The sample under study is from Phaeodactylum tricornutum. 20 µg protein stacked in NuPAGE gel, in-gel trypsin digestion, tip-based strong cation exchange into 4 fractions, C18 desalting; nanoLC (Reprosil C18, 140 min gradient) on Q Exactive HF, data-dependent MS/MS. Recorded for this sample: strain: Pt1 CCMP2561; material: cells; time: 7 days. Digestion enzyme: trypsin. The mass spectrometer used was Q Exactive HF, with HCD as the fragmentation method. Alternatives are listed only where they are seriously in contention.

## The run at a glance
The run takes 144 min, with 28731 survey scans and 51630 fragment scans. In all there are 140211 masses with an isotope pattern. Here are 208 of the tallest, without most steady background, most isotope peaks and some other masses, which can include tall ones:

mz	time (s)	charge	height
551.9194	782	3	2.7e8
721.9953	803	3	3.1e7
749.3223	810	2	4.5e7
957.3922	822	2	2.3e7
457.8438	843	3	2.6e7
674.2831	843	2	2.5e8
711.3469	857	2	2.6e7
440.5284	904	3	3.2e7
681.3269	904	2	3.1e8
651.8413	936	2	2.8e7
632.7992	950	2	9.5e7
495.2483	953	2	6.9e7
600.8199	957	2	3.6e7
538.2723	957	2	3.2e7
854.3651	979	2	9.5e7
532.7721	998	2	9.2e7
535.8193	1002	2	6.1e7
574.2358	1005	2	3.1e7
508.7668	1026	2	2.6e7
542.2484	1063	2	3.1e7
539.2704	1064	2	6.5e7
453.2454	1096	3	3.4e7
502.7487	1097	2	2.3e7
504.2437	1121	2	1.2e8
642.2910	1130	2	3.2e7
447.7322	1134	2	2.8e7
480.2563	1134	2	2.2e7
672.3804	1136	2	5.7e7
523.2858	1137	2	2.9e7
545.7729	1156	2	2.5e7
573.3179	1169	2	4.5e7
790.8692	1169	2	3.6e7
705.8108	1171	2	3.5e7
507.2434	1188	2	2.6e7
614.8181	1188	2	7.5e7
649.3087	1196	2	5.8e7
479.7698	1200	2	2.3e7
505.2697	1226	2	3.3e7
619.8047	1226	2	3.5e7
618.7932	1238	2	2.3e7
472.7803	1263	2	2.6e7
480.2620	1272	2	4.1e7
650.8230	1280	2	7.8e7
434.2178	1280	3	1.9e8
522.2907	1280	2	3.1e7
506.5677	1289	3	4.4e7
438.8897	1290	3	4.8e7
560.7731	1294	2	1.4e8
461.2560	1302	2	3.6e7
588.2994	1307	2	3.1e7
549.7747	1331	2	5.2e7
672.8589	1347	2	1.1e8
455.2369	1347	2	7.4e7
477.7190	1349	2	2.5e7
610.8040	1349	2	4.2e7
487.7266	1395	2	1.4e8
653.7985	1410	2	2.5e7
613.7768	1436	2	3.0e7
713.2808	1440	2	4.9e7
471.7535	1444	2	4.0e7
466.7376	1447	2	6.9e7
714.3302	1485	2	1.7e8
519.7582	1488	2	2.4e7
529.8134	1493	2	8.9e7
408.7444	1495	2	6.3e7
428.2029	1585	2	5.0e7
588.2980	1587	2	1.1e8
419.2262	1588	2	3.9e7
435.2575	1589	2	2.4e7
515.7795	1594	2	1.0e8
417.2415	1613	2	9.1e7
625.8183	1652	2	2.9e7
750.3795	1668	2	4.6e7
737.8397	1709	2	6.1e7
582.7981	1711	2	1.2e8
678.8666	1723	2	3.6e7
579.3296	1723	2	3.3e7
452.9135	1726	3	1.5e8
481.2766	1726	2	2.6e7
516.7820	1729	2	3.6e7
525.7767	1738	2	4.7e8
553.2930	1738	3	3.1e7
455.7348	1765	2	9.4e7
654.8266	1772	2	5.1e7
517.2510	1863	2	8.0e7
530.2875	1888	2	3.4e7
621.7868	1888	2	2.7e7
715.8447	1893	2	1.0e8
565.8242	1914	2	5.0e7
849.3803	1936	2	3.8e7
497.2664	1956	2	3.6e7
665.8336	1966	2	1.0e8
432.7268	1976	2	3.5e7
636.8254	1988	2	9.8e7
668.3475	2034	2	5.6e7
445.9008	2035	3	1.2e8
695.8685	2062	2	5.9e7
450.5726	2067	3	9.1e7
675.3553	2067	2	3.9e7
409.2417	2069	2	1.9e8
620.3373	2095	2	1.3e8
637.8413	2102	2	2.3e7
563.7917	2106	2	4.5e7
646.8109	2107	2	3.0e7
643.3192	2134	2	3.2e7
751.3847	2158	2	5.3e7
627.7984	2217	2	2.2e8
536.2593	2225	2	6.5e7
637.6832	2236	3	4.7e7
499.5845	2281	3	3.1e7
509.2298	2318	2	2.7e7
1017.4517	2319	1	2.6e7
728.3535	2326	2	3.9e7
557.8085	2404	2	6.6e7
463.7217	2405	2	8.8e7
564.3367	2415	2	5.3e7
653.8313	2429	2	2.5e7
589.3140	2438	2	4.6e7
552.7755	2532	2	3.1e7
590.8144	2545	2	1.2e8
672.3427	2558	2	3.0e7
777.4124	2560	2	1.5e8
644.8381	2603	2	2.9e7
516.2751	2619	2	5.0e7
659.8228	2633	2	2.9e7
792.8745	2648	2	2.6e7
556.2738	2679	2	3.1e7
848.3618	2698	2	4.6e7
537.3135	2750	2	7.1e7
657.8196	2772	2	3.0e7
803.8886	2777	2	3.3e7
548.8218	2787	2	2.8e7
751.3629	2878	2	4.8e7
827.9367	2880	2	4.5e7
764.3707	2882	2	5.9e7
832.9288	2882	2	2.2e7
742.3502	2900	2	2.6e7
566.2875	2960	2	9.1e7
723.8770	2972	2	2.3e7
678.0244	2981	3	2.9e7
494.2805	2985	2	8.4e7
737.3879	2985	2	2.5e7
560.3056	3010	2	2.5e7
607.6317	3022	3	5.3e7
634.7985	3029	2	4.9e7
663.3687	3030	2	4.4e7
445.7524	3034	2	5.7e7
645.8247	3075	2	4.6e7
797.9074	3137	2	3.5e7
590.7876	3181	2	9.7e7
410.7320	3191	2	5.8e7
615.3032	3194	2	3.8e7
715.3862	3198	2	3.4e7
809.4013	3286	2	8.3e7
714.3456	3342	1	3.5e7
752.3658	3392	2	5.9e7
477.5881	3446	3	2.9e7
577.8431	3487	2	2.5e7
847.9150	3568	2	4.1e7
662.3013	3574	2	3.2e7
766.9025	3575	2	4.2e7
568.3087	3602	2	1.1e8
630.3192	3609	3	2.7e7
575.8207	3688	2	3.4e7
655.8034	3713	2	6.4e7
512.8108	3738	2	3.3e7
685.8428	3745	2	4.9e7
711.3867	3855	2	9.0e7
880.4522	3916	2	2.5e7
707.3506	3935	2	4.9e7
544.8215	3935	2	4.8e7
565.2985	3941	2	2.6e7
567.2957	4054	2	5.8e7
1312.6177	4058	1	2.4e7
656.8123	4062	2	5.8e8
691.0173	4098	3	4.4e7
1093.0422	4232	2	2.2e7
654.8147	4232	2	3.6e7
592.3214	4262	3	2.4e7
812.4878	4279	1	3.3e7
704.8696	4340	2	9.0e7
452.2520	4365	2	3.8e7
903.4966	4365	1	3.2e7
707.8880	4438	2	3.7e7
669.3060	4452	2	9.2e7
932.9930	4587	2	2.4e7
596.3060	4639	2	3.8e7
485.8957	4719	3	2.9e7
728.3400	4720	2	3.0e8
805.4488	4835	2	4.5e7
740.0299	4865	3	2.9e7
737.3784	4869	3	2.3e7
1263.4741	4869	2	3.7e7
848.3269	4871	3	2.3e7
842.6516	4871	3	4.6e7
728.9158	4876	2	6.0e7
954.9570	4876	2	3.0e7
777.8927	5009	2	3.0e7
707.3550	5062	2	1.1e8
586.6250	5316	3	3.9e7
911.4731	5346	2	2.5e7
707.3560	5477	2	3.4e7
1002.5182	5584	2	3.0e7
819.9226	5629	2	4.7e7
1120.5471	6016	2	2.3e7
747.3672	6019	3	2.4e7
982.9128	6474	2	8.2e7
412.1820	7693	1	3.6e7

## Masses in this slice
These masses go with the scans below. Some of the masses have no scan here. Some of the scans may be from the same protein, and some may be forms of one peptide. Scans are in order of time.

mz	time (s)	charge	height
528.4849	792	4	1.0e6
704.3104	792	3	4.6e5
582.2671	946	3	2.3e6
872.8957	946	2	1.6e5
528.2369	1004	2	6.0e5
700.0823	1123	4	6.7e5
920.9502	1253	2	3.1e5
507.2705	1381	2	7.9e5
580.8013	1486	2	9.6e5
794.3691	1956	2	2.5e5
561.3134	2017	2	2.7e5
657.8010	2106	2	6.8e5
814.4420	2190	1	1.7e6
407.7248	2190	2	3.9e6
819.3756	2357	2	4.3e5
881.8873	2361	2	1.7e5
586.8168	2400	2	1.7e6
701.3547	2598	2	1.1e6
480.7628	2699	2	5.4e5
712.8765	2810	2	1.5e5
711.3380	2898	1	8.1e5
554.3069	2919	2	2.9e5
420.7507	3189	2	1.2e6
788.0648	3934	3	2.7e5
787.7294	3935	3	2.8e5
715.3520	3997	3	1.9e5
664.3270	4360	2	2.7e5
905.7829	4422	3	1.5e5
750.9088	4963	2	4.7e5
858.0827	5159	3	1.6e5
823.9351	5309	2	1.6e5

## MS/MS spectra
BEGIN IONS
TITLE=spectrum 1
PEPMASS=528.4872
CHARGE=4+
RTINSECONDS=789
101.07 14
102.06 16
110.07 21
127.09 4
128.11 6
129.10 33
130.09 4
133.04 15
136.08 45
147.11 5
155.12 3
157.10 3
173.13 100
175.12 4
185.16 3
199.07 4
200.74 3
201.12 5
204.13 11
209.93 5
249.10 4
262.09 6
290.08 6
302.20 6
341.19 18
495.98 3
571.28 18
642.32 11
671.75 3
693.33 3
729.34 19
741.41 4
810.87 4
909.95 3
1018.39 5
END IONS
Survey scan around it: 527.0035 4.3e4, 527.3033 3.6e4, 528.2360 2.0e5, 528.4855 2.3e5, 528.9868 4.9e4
Labelled peaks:
mz,ion
147.11,y(1) +K
204.13,y(2) +G
341.19,y(3) +H
571.28,y(5) +TE
642.32,y(6) +A
810.87,y(14)++
201.12,b(2) +TV
129.10,y(1)-H2O
130.09,y(1)-NH3
173.13,a(2)
262.09,internal-C(cam)E-CO
290.08,internal-C(cam)E
101.07,immonium Q
102.06,immonium E
110.07,immonium H
133.04,immonium C(cam)
136.08,immonium Y
Best candidate: TVC(cam)EEERQEGYSATEHGK selected as M+1
Certainty: probable
Protein: PHD-type domain-containing protein (PHATRDRAFT_43759, B7FTD3)

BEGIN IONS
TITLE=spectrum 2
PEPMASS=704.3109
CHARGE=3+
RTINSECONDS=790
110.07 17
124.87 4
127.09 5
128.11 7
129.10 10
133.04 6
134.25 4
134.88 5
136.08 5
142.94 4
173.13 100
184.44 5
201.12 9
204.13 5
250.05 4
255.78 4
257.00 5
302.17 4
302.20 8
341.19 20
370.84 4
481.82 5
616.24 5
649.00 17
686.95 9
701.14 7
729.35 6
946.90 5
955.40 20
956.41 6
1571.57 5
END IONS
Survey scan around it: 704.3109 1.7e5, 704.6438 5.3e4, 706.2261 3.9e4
Labelled peaks:
mz,ion
204.13,y(2) +GK
341.19,y(3) +H
729.35,y(7)
955.40,y(16)++
201.12,b(2) +TV
129.10,y(1)-H2O
946.90,y(16)-NH3++
173.13,a(2)
110.07,immonium H
133.04,immonium C(cam)
136.08,immonium Y
Best candidate: TVC(cam)EEERQEGYSATEHGK selected as M+1
Certainty: possible
Protein: PHD-type domain-containing protein (PHATRDRAFT_43759, B7FTD3), if the peptide is right

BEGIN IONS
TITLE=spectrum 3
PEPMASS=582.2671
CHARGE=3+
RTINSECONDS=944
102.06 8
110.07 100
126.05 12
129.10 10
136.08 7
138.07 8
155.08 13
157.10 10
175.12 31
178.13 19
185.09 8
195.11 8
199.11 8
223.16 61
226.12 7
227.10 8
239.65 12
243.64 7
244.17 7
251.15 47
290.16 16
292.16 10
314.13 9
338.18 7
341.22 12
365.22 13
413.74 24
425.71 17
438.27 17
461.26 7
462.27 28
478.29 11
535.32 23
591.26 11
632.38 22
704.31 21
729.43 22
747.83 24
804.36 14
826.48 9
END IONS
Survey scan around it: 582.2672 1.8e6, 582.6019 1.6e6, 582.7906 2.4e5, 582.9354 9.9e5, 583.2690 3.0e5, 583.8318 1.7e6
Labelled peaks:
mz,ion
175.12,y(1) +R
478.29,y(3) +FR
239.65,y(3)++
425.71,y(6)++ +EQD
591.26,y(9)++ +SED
704.31,y(11)++ +PE
747.83,y(12)++ +S
804.36,y(13)++ +L
251.15,b(2) +HL
338.18,b(3) +S
461.26,y(3)-NH3
223.16,a(2)
157.10,internal-SP-CO
185.09,internal-SP
199.11,internal-PE-CO
227.10,internal-PE
314.13,internal-SPE
102.06,immonium E
110.07,immonium H
Best candidate: HLSPESEDEQDFRR
Certainty: confident
Protein: Uncharacterized protein (PHATRDRAFT_46336, B7G0V7)

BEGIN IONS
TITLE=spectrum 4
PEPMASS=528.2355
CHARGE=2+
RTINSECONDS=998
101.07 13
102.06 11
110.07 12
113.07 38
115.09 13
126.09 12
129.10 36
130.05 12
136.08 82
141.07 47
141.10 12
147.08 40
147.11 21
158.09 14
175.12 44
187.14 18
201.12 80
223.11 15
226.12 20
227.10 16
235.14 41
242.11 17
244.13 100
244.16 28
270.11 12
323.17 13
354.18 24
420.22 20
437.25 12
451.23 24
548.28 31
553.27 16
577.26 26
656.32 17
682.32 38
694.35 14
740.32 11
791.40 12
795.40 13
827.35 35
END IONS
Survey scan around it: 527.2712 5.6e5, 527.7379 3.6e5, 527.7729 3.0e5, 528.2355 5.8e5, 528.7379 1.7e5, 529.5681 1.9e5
Labelled peaks:
mz,ion
175.12,y(1) +R
577.26,y(5)
740.32,y(6) +Y
827.35,y(7) +S
158.09,y(1)-NH3
201.12,a(2)
102.06,immonium E
136.08,immonium Y
Best candidate: DISYGEESR
Certainty: confident
Protein: Uncharacterized protein (PHATRDRAFT_46336, B7G0V7)

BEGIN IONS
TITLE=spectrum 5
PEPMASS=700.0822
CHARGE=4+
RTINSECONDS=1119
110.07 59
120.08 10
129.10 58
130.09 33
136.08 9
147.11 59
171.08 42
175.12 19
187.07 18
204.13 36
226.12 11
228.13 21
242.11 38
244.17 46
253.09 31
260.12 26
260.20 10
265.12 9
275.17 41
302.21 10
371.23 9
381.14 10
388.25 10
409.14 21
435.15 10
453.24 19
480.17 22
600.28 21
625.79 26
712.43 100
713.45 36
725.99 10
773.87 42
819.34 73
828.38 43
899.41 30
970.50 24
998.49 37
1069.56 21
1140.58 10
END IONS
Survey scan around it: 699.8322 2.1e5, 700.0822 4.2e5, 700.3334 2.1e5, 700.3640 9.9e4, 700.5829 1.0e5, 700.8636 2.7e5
Labelled peaks:
mz,ion
147.11,y(1) +K
204.13,y(2) +G
275.17,y(3) +A
773.87,y(15)++
600.28,y(17)+++ +HD
828.38,b(7)
899.41,b(8) +A
998.49,b(9) +V
625.79,b(11)++ +HD
129.10,y(1)-H2O
130.09,y(1)-NH3
970.50,a(9)
110.07,immonium H
Best candidate: RQPTTEDAVHDPTRGEDEGTLTDAGK selected as M+1
Certainty: probable
Protein: HSF-type DNA-binding domain-containing protein (PHATRDRAFT_48361, B7G6V6)

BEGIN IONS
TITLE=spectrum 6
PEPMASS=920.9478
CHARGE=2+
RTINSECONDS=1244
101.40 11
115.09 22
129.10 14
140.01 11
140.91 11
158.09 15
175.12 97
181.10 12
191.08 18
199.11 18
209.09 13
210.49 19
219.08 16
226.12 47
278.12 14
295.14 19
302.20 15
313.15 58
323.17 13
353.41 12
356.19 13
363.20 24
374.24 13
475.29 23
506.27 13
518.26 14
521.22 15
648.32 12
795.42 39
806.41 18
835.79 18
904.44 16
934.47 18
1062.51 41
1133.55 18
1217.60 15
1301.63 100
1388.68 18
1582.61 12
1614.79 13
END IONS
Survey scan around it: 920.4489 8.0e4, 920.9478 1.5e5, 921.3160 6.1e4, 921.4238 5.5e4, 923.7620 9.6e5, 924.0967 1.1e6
Labelled peaks:
mz,ion
175.12,y(1) +R
363.20,y(3) +ST
648.32,y(6) +AVD
806.41,y(8) +SA
934.47,y(10) +GA
1062.51,y(12) +GA
1133.55,y(13) +A
1301.63,y(15) +PA
1388.68,y(16) +S
158.09,y(1)-NH3
209.09,b(2)-H2O
199.11,a(2)
226.12,internal-PQ
295.14,internal-PQS-H2O
313.15,internal-PQS
323.17,internal-PPQ
Best candidate: EPPQSPAAGAGASAAVDSTR selected as M+1
Certainty: probable
Protein: HSF-type DNA-binding domain-containing protein (PHATRDRAFT_48361, B7G6V6)

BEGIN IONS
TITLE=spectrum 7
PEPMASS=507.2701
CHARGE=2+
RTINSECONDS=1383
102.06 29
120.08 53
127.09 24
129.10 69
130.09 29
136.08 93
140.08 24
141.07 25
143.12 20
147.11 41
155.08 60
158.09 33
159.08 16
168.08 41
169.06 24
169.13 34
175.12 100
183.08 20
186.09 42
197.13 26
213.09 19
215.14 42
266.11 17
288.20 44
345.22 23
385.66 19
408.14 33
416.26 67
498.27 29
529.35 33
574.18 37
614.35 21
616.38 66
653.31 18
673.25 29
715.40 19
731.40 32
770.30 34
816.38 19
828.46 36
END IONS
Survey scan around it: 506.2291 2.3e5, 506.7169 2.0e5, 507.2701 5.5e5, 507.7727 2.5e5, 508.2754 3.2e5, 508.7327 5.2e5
Labelled peaks:
mz,ion
175.12,y(1) +R
345.22,y(3) +AV
416.26,y(4) +A
529.35,y(5) +L
616.38,y(6) +S
731.40,y(7) +D
828.46,y(8) +P
186.09,b(2) +QG
168.08,b(2)-H2O
169.06,b(2)-NH3
266.11,b(3)-NH3
158.09,a(2)
498.27,prec-H2O++
Best candidate: QGPDSLAAVR
Certainty: confident
Protein: HSF-type DNA-binding domain-containing protein (PHATRDRAFT_48361, B7G6V6)

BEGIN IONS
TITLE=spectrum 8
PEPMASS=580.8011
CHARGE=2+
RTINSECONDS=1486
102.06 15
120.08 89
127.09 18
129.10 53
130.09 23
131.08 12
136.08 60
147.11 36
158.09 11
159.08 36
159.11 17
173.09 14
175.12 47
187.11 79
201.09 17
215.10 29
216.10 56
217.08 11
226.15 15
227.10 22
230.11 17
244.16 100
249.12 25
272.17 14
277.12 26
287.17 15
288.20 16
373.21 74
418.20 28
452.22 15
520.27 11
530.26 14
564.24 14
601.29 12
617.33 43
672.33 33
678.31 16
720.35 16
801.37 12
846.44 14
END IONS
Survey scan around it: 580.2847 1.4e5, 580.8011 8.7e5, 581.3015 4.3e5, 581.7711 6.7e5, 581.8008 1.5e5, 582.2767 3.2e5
Labelled peaks:
mz,ion
147.11,y(1) +K
373.21,y(3) +PE
520.27,y(4) +F
617.33,y(5) +P
846.44,y(7) +TQ
159.08,b(2) +TG
216.10,b(3) +G
129.10,y(1)-H2O
130.09,y(1)-NH3
131.08,a(2)
102.06,immonium E
120.08,immonium F
Best candidate: TGGVTQPFPEK
Certainty: confident
Protein: HSF-type DNA-binding domain-containing protein (PHATRDRAFT_48361, B7G6V6)
Likely interfering peptide: DVFEAAGNDPK/2 at m/z 581.77, with b(2) 215.10, y(2) 244.16, y(5) 530.26, y(6) 601.29, y(7) 672.33, y(8) 801.37

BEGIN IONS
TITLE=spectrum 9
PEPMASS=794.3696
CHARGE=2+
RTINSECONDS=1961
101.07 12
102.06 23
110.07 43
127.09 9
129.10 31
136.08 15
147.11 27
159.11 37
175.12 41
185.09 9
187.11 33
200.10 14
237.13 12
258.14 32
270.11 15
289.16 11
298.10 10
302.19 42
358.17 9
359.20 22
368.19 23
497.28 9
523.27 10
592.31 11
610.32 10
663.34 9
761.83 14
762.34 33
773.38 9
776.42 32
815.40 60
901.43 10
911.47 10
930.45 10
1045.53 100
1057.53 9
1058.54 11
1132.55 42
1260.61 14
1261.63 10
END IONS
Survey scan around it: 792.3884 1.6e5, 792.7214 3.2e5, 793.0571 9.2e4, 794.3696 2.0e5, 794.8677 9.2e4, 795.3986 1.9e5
Labelled peaks:
mz,ion
147.11,y(1) +K
610.32,y(5)
773.38,y(6) +Y
901.43,y(7) +Q
1057.53,y(9) +GV
129.10,y(1)-H2O
592.31,y(5)-H2O
298.10,b(3)-H2O
102.06,a(1)
101.07,immonium Q
136.08,immonium Y
1058.54,y(9) M+1
Best candidate: EGETNGVQYNFTTK
Certainty: probable
Protein: guanylate kinase (PHATRDRAFT_11281, B7FVM9)

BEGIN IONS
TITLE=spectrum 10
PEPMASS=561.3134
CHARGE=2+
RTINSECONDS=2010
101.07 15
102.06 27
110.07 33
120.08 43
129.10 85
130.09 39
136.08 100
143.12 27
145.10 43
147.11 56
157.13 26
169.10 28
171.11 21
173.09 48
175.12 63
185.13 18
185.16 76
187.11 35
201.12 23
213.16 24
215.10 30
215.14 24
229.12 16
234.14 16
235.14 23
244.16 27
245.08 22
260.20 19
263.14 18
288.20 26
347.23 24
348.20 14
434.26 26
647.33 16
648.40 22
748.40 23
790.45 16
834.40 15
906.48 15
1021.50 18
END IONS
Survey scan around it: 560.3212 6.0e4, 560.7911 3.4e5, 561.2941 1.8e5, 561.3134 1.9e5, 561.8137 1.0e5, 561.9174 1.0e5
Labelled peaks:
mz,ion
147.11,y(1) +K
234.14,y(2) +S
647.33,y(6)
213.16,b(2) +IV
129.10,y(1)-H2O
130.09,y(1)-NH3
185.16,a(2)
136.08,immonium Y
Best candidate: IVYVIDNASK
Certainty: probable
Protein: Peptidase M14 domain-containing protein (PHATRDRAFT_49091, B7G9G6)
Likely interfering peptide: VDEETLSSLK/2 at m/z 560.79, with b(2) 215.10, y(2) 260.20, y(3) 347.23, y(4) 434.26, y(8) 906.48, y(9) 1021.50

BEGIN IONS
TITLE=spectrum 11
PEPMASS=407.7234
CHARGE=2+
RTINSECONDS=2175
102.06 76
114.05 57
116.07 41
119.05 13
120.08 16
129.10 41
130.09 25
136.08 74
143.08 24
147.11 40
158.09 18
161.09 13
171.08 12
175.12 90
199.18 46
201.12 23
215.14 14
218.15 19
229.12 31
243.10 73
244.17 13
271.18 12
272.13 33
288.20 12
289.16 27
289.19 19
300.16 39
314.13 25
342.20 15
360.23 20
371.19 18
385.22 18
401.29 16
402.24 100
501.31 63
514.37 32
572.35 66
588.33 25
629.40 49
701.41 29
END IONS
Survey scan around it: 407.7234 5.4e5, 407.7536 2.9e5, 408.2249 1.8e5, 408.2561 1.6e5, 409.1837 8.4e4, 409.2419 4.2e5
Labelled peaks:
mz,ion
175.12,y(1) +R
402.24,y(3) +LN
501.31,y(4) +V
572.35,y(5) +A
114.05,b(1) +(ac)-A
243.10,b(2) +E
314.13,b(3) +A
158.09,y(1)-NH3
272.13,y(2)-NH3
385.22,y(3)-NH3
300.16,internal-EAV
102.06,immonium E
Best candidate: (ac)-AEAVLNR
Certainty: confident
Protein: Prohibitin (PTTT1_LOCUS23297, A0A8J9S9C4)

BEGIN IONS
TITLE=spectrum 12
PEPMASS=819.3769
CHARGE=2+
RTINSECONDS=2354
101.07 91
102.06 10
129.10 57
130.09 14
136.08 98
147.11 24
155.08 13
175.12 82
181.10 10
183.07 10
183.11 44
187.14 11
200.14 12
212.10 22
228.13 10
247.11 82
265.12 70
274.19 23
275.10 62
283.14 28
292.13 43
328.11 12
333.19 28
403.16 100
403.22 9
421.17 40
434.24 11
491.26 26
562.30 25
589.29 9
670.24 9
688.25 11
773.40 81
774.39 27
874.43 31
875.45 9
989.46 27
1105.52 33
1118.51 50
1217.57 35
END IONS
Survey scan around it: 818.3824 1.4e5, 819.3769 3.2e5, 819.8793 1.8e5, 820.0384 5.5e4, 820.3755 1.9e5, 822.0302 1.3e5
Labelled peaks:
mz,ion
147.11,y(1) +K
333.19,y(2) +W
434.24,y(3) +T
491.26,y(4) +G
562.30,y(5) +A
773.40,y(7) +PN
874.43,y(8) +T
989.46,y(9) +D
1118.51,y(10) +E
1217.57,y(11) +V
421.17,b(3) +EYQ
129.10,y(1)-H2O
130.09,y(1)-NH3
275.10,b(2)-H2O
403.16,b(3)-H2O
102.06,a(1)
265.12,a(2)
200.14,internal-QV-CO
212.10,internal-PN
228.13,internal-QV
283.14,internal-PNA
292.13,internal-YQ
101.07,immonium Q
136.08,immonium Y
Best candidate: EYQVEDTPNAGTWK
Certainty: confident
Protein: PHD-type domain-containing protein (PHATRDRAFT_43759, B7FTD3)

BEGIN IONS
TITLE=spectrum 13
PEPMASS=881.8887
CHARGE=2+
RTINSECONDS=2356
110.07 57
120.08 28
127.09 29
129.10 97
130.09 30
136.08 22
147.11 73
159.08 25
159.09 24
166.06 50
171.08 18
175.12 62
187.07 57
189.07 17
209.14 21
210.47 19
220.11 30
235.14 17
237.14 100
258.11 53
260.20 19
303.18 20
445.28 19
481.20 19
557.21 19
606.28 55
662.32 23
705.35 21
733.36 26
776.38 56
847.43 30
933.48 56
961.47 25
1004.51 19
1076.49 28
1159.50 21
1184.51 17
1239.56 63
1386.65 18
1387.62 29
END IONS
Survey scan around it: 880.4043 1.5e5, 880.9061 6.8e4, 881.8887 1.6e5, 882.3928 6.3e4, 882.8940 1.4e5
Labelled peaks:
mz,ion
175.12,y(1) +R
303.18,y(2) +Q
606.28,y(5) +SSE
705.35,y(6) +V
847.43,y(8) +AA
961.47,y(9) +N
1076.49,y(10) +D
1239.56,y(11) +Y
189.07,b(2) +MG
120.08,immonium F
136.08,immonium Y
Best candidate: MGTSFYDNAAVSSEQR
Certainty: confident
Protein: Uncharacterized protein (PHATRDRAFT_46336, B7G0V7)
Likely interfering peptide: AADNSDDAASIAGC(cam)VAGAK/2 at m/z 882.39, with y(1) 147.11, b(3) 258.11, y(5) 445.28, y(8) 733.36, y(10) 933.48

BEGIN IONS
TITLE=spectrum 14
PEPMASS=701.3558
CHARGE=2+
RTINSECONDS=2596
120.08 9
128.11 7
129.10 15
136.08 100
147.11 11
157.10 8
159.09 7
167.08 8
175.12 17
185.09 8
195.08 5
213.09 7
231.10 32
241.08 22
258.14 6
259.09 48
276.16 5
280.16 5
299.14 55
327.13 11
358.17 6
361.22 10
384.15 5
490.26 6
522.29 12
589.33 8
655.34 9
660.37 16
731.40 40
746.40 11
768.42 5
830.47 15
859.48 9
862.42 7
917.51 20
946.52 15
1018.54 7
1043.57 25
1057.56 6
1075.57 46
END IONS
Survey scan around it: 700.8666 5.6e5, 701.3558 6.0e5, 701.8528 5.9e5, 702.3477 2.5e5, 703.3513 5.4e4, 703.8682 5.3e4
Labelled peaks:
mz,ion
175.12,y(1) +R
361.22,y(3) +SV
490.26,y(4) +E
589.33,y(5) +V
660.37,y(6) +A
731.40,y(7) +A
830.47,y(8) +V
917.51,y(9) +S
1018.54,y(10) +T
1075.57,y(11) +G
327.13,b(2) +YY
384.15,b(3) +G
1057.56,y(11)-H2O
299.14,a(2)
258.14,internal-SVA
136.08,immonium Y
Best candidate: YYGTSVAAVESVR
Certainty: confident
Protein: guanylate kinase (PHATRDRAFT_11281, B7FVM9)
Likely interfering peptide: EEVPSLTQQIEK/2 at m/z 700.87, with y(1) 147.11, b(2) 259.09, y(2) 276.16, y(6) 746.40, y(7) 859.48, y(8) 946.52, y(9) 1043.57

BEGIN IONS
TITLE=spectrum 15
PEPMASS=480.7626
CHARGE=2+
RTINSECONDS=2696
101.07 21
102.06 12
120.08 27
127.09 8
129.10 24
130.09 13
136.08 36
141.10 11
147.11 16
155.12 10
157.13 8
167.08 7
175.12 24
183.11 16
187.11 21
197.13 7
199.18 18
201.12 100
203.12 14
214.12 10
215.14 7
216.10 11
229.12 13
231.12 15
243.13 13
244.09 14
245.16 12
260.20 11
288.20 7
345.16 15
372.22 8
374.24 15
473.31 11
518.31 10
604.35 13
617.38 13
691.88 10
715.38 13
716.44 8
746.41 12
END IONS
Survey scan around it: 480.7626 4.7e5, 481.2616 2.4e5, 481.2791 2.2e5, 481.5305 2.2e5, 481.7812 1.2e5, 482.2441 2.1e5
Labelled peaks:
mz,ion
147.11,y(1) +K
260.20,y(2) +I
374.24,y(3) +N
473.31,y(4) +V
604.35,y(5) +M
229.12,b(2) +DL
129.10,y(1)-H2O
130.09,y(1)-NH3
715.38,y(6)-NH3
201.12,a(2)
345.16,internal-MVN
101.07,immonium Q
Best candidate: DLQMVNIK
Certainty: confident
Protein: Prohibitin (PTTT1_LOCUS23297, A0A8J9S9C4)

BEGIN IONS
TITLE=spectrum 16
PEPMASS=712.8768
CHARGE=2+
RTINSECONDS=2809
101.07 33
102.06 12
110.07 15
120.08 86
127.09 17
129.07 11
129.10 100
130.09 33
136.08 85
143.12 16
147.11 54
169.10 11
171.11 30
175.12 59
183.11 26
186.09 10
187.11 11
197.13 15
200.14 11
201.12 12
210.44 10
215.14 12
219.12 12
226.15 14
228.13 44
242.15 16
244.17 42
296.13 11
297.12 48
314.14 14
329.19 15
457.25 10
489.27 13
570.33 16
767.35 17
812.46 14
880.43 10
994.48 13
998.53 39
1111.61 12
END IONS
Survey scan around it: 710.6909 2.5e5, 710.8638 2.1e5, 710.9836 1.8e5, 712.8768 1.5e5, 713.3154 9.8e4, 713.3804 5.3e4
Labelled peaks:
mz,ion
175.12,y(1) +R
329.19,y(3) +PG
457.25,y(4) +Q
570.33,y(5) +I
812.46,y(7) +LE
998.53,y(9) +GE
1111.61,y(10) +L
186.09,b(2) +QG
314.14,b(3) +Q
296.13,b(3)-H2O
297.12,b(3)-NH3
101.07,a(1)
102.06,immonium E
Best candidate: QGQLGELEIQPGR
Certainty: confident
Protein: DNA-directed RNA polymerase (RPB1, B2KXL6)

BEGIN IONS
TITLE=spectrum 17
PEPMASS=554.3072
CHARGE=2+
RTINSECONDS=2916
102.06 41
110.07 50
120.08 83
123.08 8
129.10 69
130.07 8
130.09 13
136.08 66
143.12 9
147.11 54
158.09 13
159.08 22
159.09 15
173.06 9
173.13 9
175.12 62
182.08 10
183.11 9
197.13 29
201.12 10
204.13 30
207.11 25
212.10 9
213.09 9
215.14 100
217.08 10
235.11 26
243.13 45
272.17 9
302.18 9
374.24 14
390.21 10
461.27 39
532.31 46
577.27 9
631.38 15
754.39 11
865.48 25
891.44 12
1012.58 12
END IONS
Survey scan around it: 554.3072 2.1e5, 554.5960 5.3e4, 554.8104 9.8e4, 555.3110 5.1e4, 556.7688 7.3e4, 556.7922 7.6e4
Labelled peaks:
mz,ion
147.11,y(1) +K
204.13,y(2) +G
374.24,y(4) +GL
461.27,y(5) +S
532.31,y(6) +A
631.38,y(7) +V
865.48,y(9) +SF
243.13,b(2) +LE
129.10,y(1)-H2O
130.09,y(1)-NH3
215.14,a(2)
159.08,internal-AS
207.11,internal-SF-CO
217.08,internal-ES
235.11,internal-SF
102.06,immonium E
120.08,immonium F
Best candidate: LESFVASGLGK
Certainty: confident
Protein: PHD-type domain-containing protein (PHATRDRAFT_43759, B7FTD3)

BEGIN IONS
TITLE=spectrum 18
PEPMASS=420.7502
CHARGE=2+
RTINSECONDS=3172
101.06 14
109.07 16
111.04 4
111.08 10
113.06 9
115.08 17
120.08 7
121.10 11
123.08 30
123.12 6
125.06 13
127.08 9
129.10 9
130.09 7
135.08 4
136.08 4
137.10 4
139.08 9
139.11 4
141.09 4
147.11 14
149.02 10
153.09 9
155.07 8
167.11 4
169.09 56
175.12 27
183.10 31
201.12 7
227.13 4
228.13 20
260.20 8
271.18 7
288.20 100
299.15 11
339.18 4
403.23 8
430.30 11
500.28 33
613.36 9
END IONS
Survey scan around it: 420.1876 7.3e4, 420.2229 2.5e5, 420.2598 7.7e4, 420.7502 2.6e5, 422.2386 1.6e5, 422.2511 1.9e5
Labelled peaks:
mz,ion
175.12,y(1) +R
288.20,y(2) +I
403.23,y(3) +D
500.28,y(4) +P
613.36,y(5) +L
228.13,b(3) +GGI
271.18,y(2)-NH3
Best candidate: GGILPDIR
Certainty: confident
Protein: Prohibitin (PTTT1_LOCUS23297, A0A8J9S9C4)

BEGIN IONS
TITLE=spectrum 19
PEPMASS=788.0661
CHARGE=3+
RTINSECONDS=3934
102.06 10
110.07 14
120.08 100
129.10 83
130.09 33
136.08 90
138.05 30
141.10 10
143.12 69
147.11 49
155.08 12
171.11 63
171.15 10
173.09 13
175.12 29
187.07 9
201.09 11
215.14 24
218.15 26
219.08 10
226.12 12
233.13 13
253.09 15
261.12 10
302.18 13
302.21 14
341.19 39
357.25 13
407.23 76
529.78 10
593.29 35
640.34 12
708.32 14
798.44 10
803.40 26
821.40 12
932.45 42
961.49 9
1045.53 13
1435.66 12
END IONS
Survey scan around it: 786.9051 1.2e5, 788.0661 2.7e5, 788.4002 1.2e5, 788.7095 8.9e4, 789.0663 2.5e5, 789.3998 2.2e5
Labelled peaks:
mz,ion
147.11,y(1) +K
341.19,y(3) +HG
640.34,y(6) +AEV
803.40,y(7) +Y
932.45,y(8) +E
1045.53,y(9) +I
201.09,b(2) +EA
798.44,b(7)
129.10,y(1)-H2O
130.09,y(1)-NH3
102.06,a(1)
173.09,a(2)
187.07,internal-EG
110.07,immonium H
120.08,immonium F
136.08,immonium Y
Best candidate: EAIKNEIAEGNFIEYAEVHGK selected as M+1
Certainty: probable
Protein: guanylate kinase (PHATRDRAFT_11281, B7FVM9)

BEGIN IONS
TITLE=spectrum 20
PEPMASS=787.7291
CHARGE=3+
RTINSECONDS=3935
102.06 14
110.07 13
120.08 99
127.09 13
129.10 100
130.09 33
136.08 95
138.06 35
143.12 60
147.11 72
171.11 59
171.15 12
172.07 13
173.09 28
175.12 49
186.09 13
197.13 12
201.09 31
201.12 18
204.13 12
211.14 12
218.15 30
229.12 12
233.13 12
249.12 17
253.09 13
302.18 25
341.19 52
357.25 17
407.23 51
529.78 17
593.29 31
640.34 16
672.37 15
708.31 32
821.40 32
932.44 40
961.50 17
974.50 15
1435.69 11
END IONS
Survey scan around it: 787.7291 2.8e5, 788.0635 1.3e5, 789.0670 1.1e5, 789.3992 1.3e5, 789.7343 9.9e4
Labelled peaks:
mz,ion
147.11,y(1) +K
204.13,y(2) +G
341.19,y(3) +H
640.34,y(6) +AEV
932.44,y(8) +EY
201.09,b(2) +EA
129.10,y(1)-H2O
130.09,y(1)-NH3
102.06,a(1)
173.09,a(2)
172.07,internal-GN
201.12,internal-EV-CO
229.12,internal-EV
110.07,immonium H
120.08,immonium F
136.08,immonium Y
Best candidate: EAIKNEIAEGNFIEYAEVHGK
Certainty: probable
Protein: guanylate kinase (PHATRDRAFT_11281, B7FVM9)

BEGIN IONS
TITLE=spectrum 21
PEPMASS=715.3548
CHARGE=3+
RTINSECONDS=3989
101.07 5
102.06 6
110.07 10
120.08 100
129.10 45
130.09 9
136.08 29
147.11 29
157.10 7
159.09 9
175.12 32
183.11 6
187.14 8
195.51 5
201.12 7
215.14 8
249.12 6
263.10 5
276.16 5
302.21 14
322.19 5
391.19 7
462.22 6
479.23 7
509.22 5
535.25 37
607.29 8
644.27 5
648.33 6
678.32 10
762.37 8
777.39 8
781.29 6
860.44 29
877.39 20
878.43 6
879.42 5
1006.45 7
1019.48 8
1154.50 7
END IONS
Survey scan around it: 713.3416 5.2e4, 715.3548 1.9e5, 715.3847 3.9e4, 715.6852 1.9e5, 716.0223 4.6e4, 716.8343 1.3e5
Labelled peaks:
mz,ion
175.12,y(1) +R
391.19,y(3) +SE
535.25,y(5) +GS
648.33,y(6) +L
762.37,y(7) +N
877.39,y(8) +D
1006.45,y(9) +E
479.23,b(4)
607.29,b(5) +Q
678.32,b(6) +A
777.39,b(7) +V
878.43,b(8) +T
860.44,b(8)-H2O
183.11,internal-VT-H2O
187.14,internal-TI-CO
201.12,internal-VT
215.14,internal-TI
101.07,immonium Q
102.06,immonium E
110.07,immonium H
120.08,immonium F
Best candidate: NQVHQAVTIFEDNLGSSER
Certainty: probable
Protein: Uncharacterized protein (PHATRDRAFT_46336, B7G0V7)

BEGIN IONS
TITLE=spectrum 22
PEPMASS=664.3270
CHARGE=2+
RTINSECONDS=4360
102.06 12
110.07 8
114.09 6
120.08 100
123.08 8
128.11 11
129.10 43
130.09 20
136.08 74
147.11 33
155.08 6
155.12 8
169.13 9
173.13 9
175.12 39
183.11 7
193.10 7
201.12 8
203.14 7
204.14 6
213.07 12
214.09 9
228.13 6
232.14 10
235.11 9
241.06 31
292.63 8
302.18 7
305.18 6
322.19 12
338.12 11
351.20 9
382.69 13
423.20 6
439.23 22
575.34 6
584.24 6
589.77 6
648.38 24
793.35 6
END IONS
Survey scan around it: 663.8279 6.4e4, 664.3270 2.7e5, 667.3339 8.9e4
Labelled peaks: none
Best candidate: no reliable match

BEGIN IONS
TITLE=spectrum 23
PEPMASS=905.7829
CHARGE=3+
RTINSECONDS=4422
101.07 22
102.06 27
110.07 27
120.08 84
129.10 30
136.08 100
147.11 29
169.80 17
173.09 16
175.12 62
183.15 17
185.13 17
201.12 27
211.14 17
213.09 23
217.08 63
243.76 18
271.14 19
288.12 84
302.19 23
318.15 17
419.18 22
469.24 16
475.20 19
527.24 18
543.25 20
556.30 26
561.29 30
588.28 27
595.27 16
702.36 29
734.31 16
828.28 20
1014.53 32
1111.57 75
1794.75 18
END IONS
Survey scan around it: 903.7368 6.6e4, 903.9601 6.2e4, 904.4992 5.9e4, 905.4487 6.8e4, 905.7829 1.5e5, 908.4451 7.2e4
Labelled peaks:
mz,ion
175.12,y(1) +R
1014.53,y(10)
1111.57,y(11) +P
556.30,y(11)++
217.08,b(2) +TD
288.12,b(3) +A
136.08,immonium Y
Best candidate: TDAVPLAANTAYWNNPPTAVATNNAR selected as M+2
Certainty: possible
Protein: HSF-type DNA-binding domain-containing protein (PHATRDRAFT_48361, B7G6V6), if the peptide is right

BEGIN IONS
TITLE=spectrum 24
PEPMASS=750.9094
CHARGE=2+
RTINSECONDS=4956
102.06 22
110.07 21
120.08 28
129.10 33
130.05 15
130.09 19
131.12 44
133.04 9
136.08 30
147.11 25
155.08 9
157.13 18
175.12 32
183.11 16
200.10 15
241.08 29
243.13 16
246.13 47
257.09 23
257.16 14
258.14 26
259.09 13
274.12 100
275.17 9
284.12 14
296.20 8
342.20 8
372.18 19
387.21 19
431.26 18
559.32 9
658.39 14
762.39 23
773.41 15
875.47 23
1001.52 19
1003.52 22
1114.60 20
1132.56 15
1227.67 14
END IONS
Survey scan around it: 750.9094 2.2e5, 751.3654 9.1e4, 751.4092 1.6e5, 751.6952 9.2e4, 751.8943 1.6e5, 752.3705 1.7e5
Labelled peaks:
mz,ion
147.11,y(1) +K
275.17,y(2) +Q
431.26,y(4) +GV
559.32,y(5) +Q
658.39,y(6) +V
773.41,y(7) +D
1001.52,y(9) +DI
274.12,b(2) +IC(cam)
387.21,b(3) +I
129.10,y(1)-H2O
130.09,y(1)-NH3
257.16,y(2)-H2O
258.14,y(2)-NH3
246.13,a(2)
342.20,internal-ILD
133.04,immonium C(cam)
Best candidate: IC(cam)ILDIDVQGVQK
Certainty: confident
Protein: guanylate kinase (PHATRDRAFT_11281, B7FVM9)

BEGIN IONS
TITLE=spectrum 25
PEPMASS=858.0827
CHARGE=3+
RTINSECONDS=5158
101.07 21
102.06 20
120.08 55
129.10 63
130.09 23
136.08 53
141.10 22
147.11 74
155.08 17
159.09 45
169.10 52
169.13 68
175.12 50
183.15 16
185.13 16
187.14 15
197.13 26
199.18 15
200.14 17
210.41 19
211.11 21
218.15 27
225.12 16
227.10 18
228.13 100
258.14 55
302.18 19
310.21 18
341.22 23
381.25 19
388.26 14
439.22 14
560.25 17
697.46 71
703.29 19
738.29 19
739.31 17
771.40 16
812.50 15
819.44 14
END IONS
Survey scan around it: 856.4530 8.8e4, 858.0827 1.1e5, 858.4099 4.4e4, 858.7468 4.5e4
Labelled peaks:
mz,ion
147.11,y(1) +K
218.15,y(2) +A
388.26,y(4) +AV
697.46,y(7) +PVL
169.10,b(2) +AP
738.29,b(12)++
129.10,y(1)-H2O
130.09,y(1)-NH3
200.14,y(2)-H2O
141.10,a(2)
310.21,internal-PVL
381.25,internal-PVLA
101.07,immonium Q
102.06,immonium E
136.08,immonium Y
159.09,immonium W
Best candidate: APENDDERQYEQVWDPVLAVAK
Certainty: probable
Protein: PHD-type domain-containing protein (PHATRDRAFT_43759, B7FTD3)

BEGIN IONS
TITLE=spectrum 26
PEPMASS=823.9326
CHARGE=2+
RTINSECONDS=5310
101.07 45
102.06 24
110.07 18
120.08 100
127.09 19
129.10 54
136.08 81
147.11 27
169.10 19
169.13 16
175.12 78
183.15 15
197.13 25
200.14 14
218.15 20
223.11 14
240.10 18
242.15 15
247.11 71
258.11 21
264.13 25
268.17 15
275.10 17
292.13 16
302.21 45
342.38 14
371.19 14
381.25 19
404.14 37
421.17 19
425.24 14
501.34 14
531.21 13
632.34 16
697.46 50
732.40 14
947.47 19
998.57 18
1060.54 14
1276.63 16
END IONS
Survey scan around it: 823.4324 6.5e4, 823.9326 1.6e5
Labelled peaks:
mz,ion
147.11,y(1) +K
218.15,y(2) +A
501.34,y(5) +LAV
697.46,y(7) +PV
998.57,y(9) +WD
292.13,b(2) +QY
421.17,b(3) +E
129.10,y(1)-H2O
200.14,y(2)-H2O
275.10,b(2)-NH3
404.14,b(3)-NH3
101.07,a(1)
264.13,a(2)
242.15,internal-AVA
381.25,internal-PVLA
425.24,internal-DPVL
102.06,immonium E
136.08,immonium Y
Best candidate: QYEQVWDPVLAVAK selected as M+1
Certainty: confident
Protein: PHD-type domain-containing protein (PHATRDRAFT_43759, B7FTD3)

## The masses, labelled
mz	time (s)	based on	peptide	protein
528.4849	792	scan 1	TVC(cam)EEERQEGYSATEHGK selected as M+1	PHD-type domain-containing protein (B7FTD3)
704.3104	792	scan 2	TVC(cam)EEERQEGYSATEHGK selected as M+1 (uncertain)	PHD-type domain-containing protein (B7FTD3), if the peptide is right
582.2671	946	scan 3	HLSPESEDEQDFRR	Uncharacterized protein (B7G0V7)
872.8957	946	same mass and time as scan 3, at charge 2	HLSPESEDEQDFRR	Uncharacterized protein (B7G0V7)
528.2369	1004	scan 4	DISYGEESR	Uncharacterized protein (B7G0V7)
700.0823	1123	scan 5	RQPTTEDAVHDPTRGEDEGTLTDAGK selected as M+1	HSF-type DNA-binding domain-containing protein (B7G6V6)
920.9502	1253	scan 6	EPPQSPAAGAGASAAVDSTR selected as M+1	HSF-type DNA-binding domain-containing protein (B7G6V6)
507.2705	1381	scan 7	QGPDSLAAVR	HSF-type DNA-binding domain-containing protein (B7G6V6)
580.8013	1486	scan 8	TGGVTQPFPEK	HSF-type DNA-binding domain-containing protein (B7G6V6)
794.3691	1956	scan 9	EGETNGVQYNFTTK	guanylate kinase (B7FVM9)
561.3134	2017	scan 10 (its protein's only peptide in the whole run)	IVYVIDNASK	Peptidase M14 domain-containing protein (B7G9G6) (rests on one peptide)
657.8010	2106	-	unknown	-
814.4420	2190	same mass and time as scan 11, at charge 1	(ac)-AEAVLNR	Prohibitin (A0A8J9S9C4)
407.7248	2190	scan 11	(ac)-AEAVLNR	Prohibitin (A0A8J9S9C4)
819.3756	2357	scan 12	EYQVEDTPNAGTWK	PHD-type domain-containing protein (B7FTD3)
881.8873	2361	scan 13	MGTSFYDNAAVSSEQR	Uncharacterized protein (B7G0V7)
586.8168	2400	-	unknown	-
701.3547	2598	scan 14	YYGTSVAAVESVR	guanylate kinase (B7FVM9)
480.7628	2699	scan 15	DLQMVNIK	Prohibitin (A0A8J9S9C4)
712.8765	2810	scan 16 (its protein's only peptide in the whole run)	QGQLGELEIQPGR	RPB1 (rests on one peptide)
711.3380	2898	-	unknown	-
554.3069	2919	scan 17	LESFVASGLGK	PHD-type domain-containing protein (B7FTD3)
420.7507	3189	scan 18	GGILPDIR	Prohibitin (A0A8J9S9C4)
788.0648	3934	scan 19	EAIKNEIAEGNFIEYAEVHGK selected as M+1	guanylate kinase (B7FVM9)
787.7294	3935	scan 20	EAIKNEIAEGNFIEYAEVHGK	guanylate kinase (B7FVM9)
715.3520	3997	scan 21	NQVHQAVTIFEDNLGSSER	Uncharacterized protein (B7G0V7)
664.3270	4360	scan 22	unknown	-
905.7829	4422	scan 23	TDAVPLAANTAYWNNPPTAVATNNAR selected as M+2 (uncertain)	HSF-type DNA-binding domain-containing protein (B7G6V6), if the peptide is right
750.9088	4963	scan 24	IC(cam)ILDIDVQGVQK	guanylate kinase (B7FVM9)
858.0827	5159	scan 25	APENDDERQYEQVWDPVLAVAK	PHD-type domain-containing protein (B7FTD3)
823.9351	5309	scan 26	QYEQVWDPVLAVAK selected as M+1	PHD-type domain-containing protein (B7FTD3)

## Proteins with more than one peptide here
- Scans 1, 12, 17, 25 and 26: 5 peptides of PHD-type domain-containing protein (PHATRDRAFT_43759, B7FTD3). These scans cover residues 40-50, 194-229 and 329-346 of its 462 residues. Scan 2 may belong here too.
- Scans 3, 4, 13 and 21: 4 peptides of Uncharacterized protein (PHATRDRAFT_46336, B7G0V7). These scans cover residues 52-60, 190-205, 226-239 and 282-300 of its 455 residues.
- Scans 5, 6, 7 and 8: 4 peptides of HSF-type DNA-binding domain-containing protein (PHATRDRAFT_48361, B7G6V6). These scans cover residues 61-80, 108-117, 132-157 and 188-198 of its 454 residues. Scan 23 may belong here too.
- Scans 9, 14, 19, 20 and 24: 4 peptides of guanylate kinase (PHATRDRAFT_11281, B7FVM9). These scans cover residues 47-94 and 99-111 of its 169 residues.
- Scans 11, 15 and 18: 3 peptides of Prohibitin (PTTT1_LOCUS23297, A0A8J9S9C4). These scans cover residues 2-8, 44-51 and 85-92 of its 284 residues.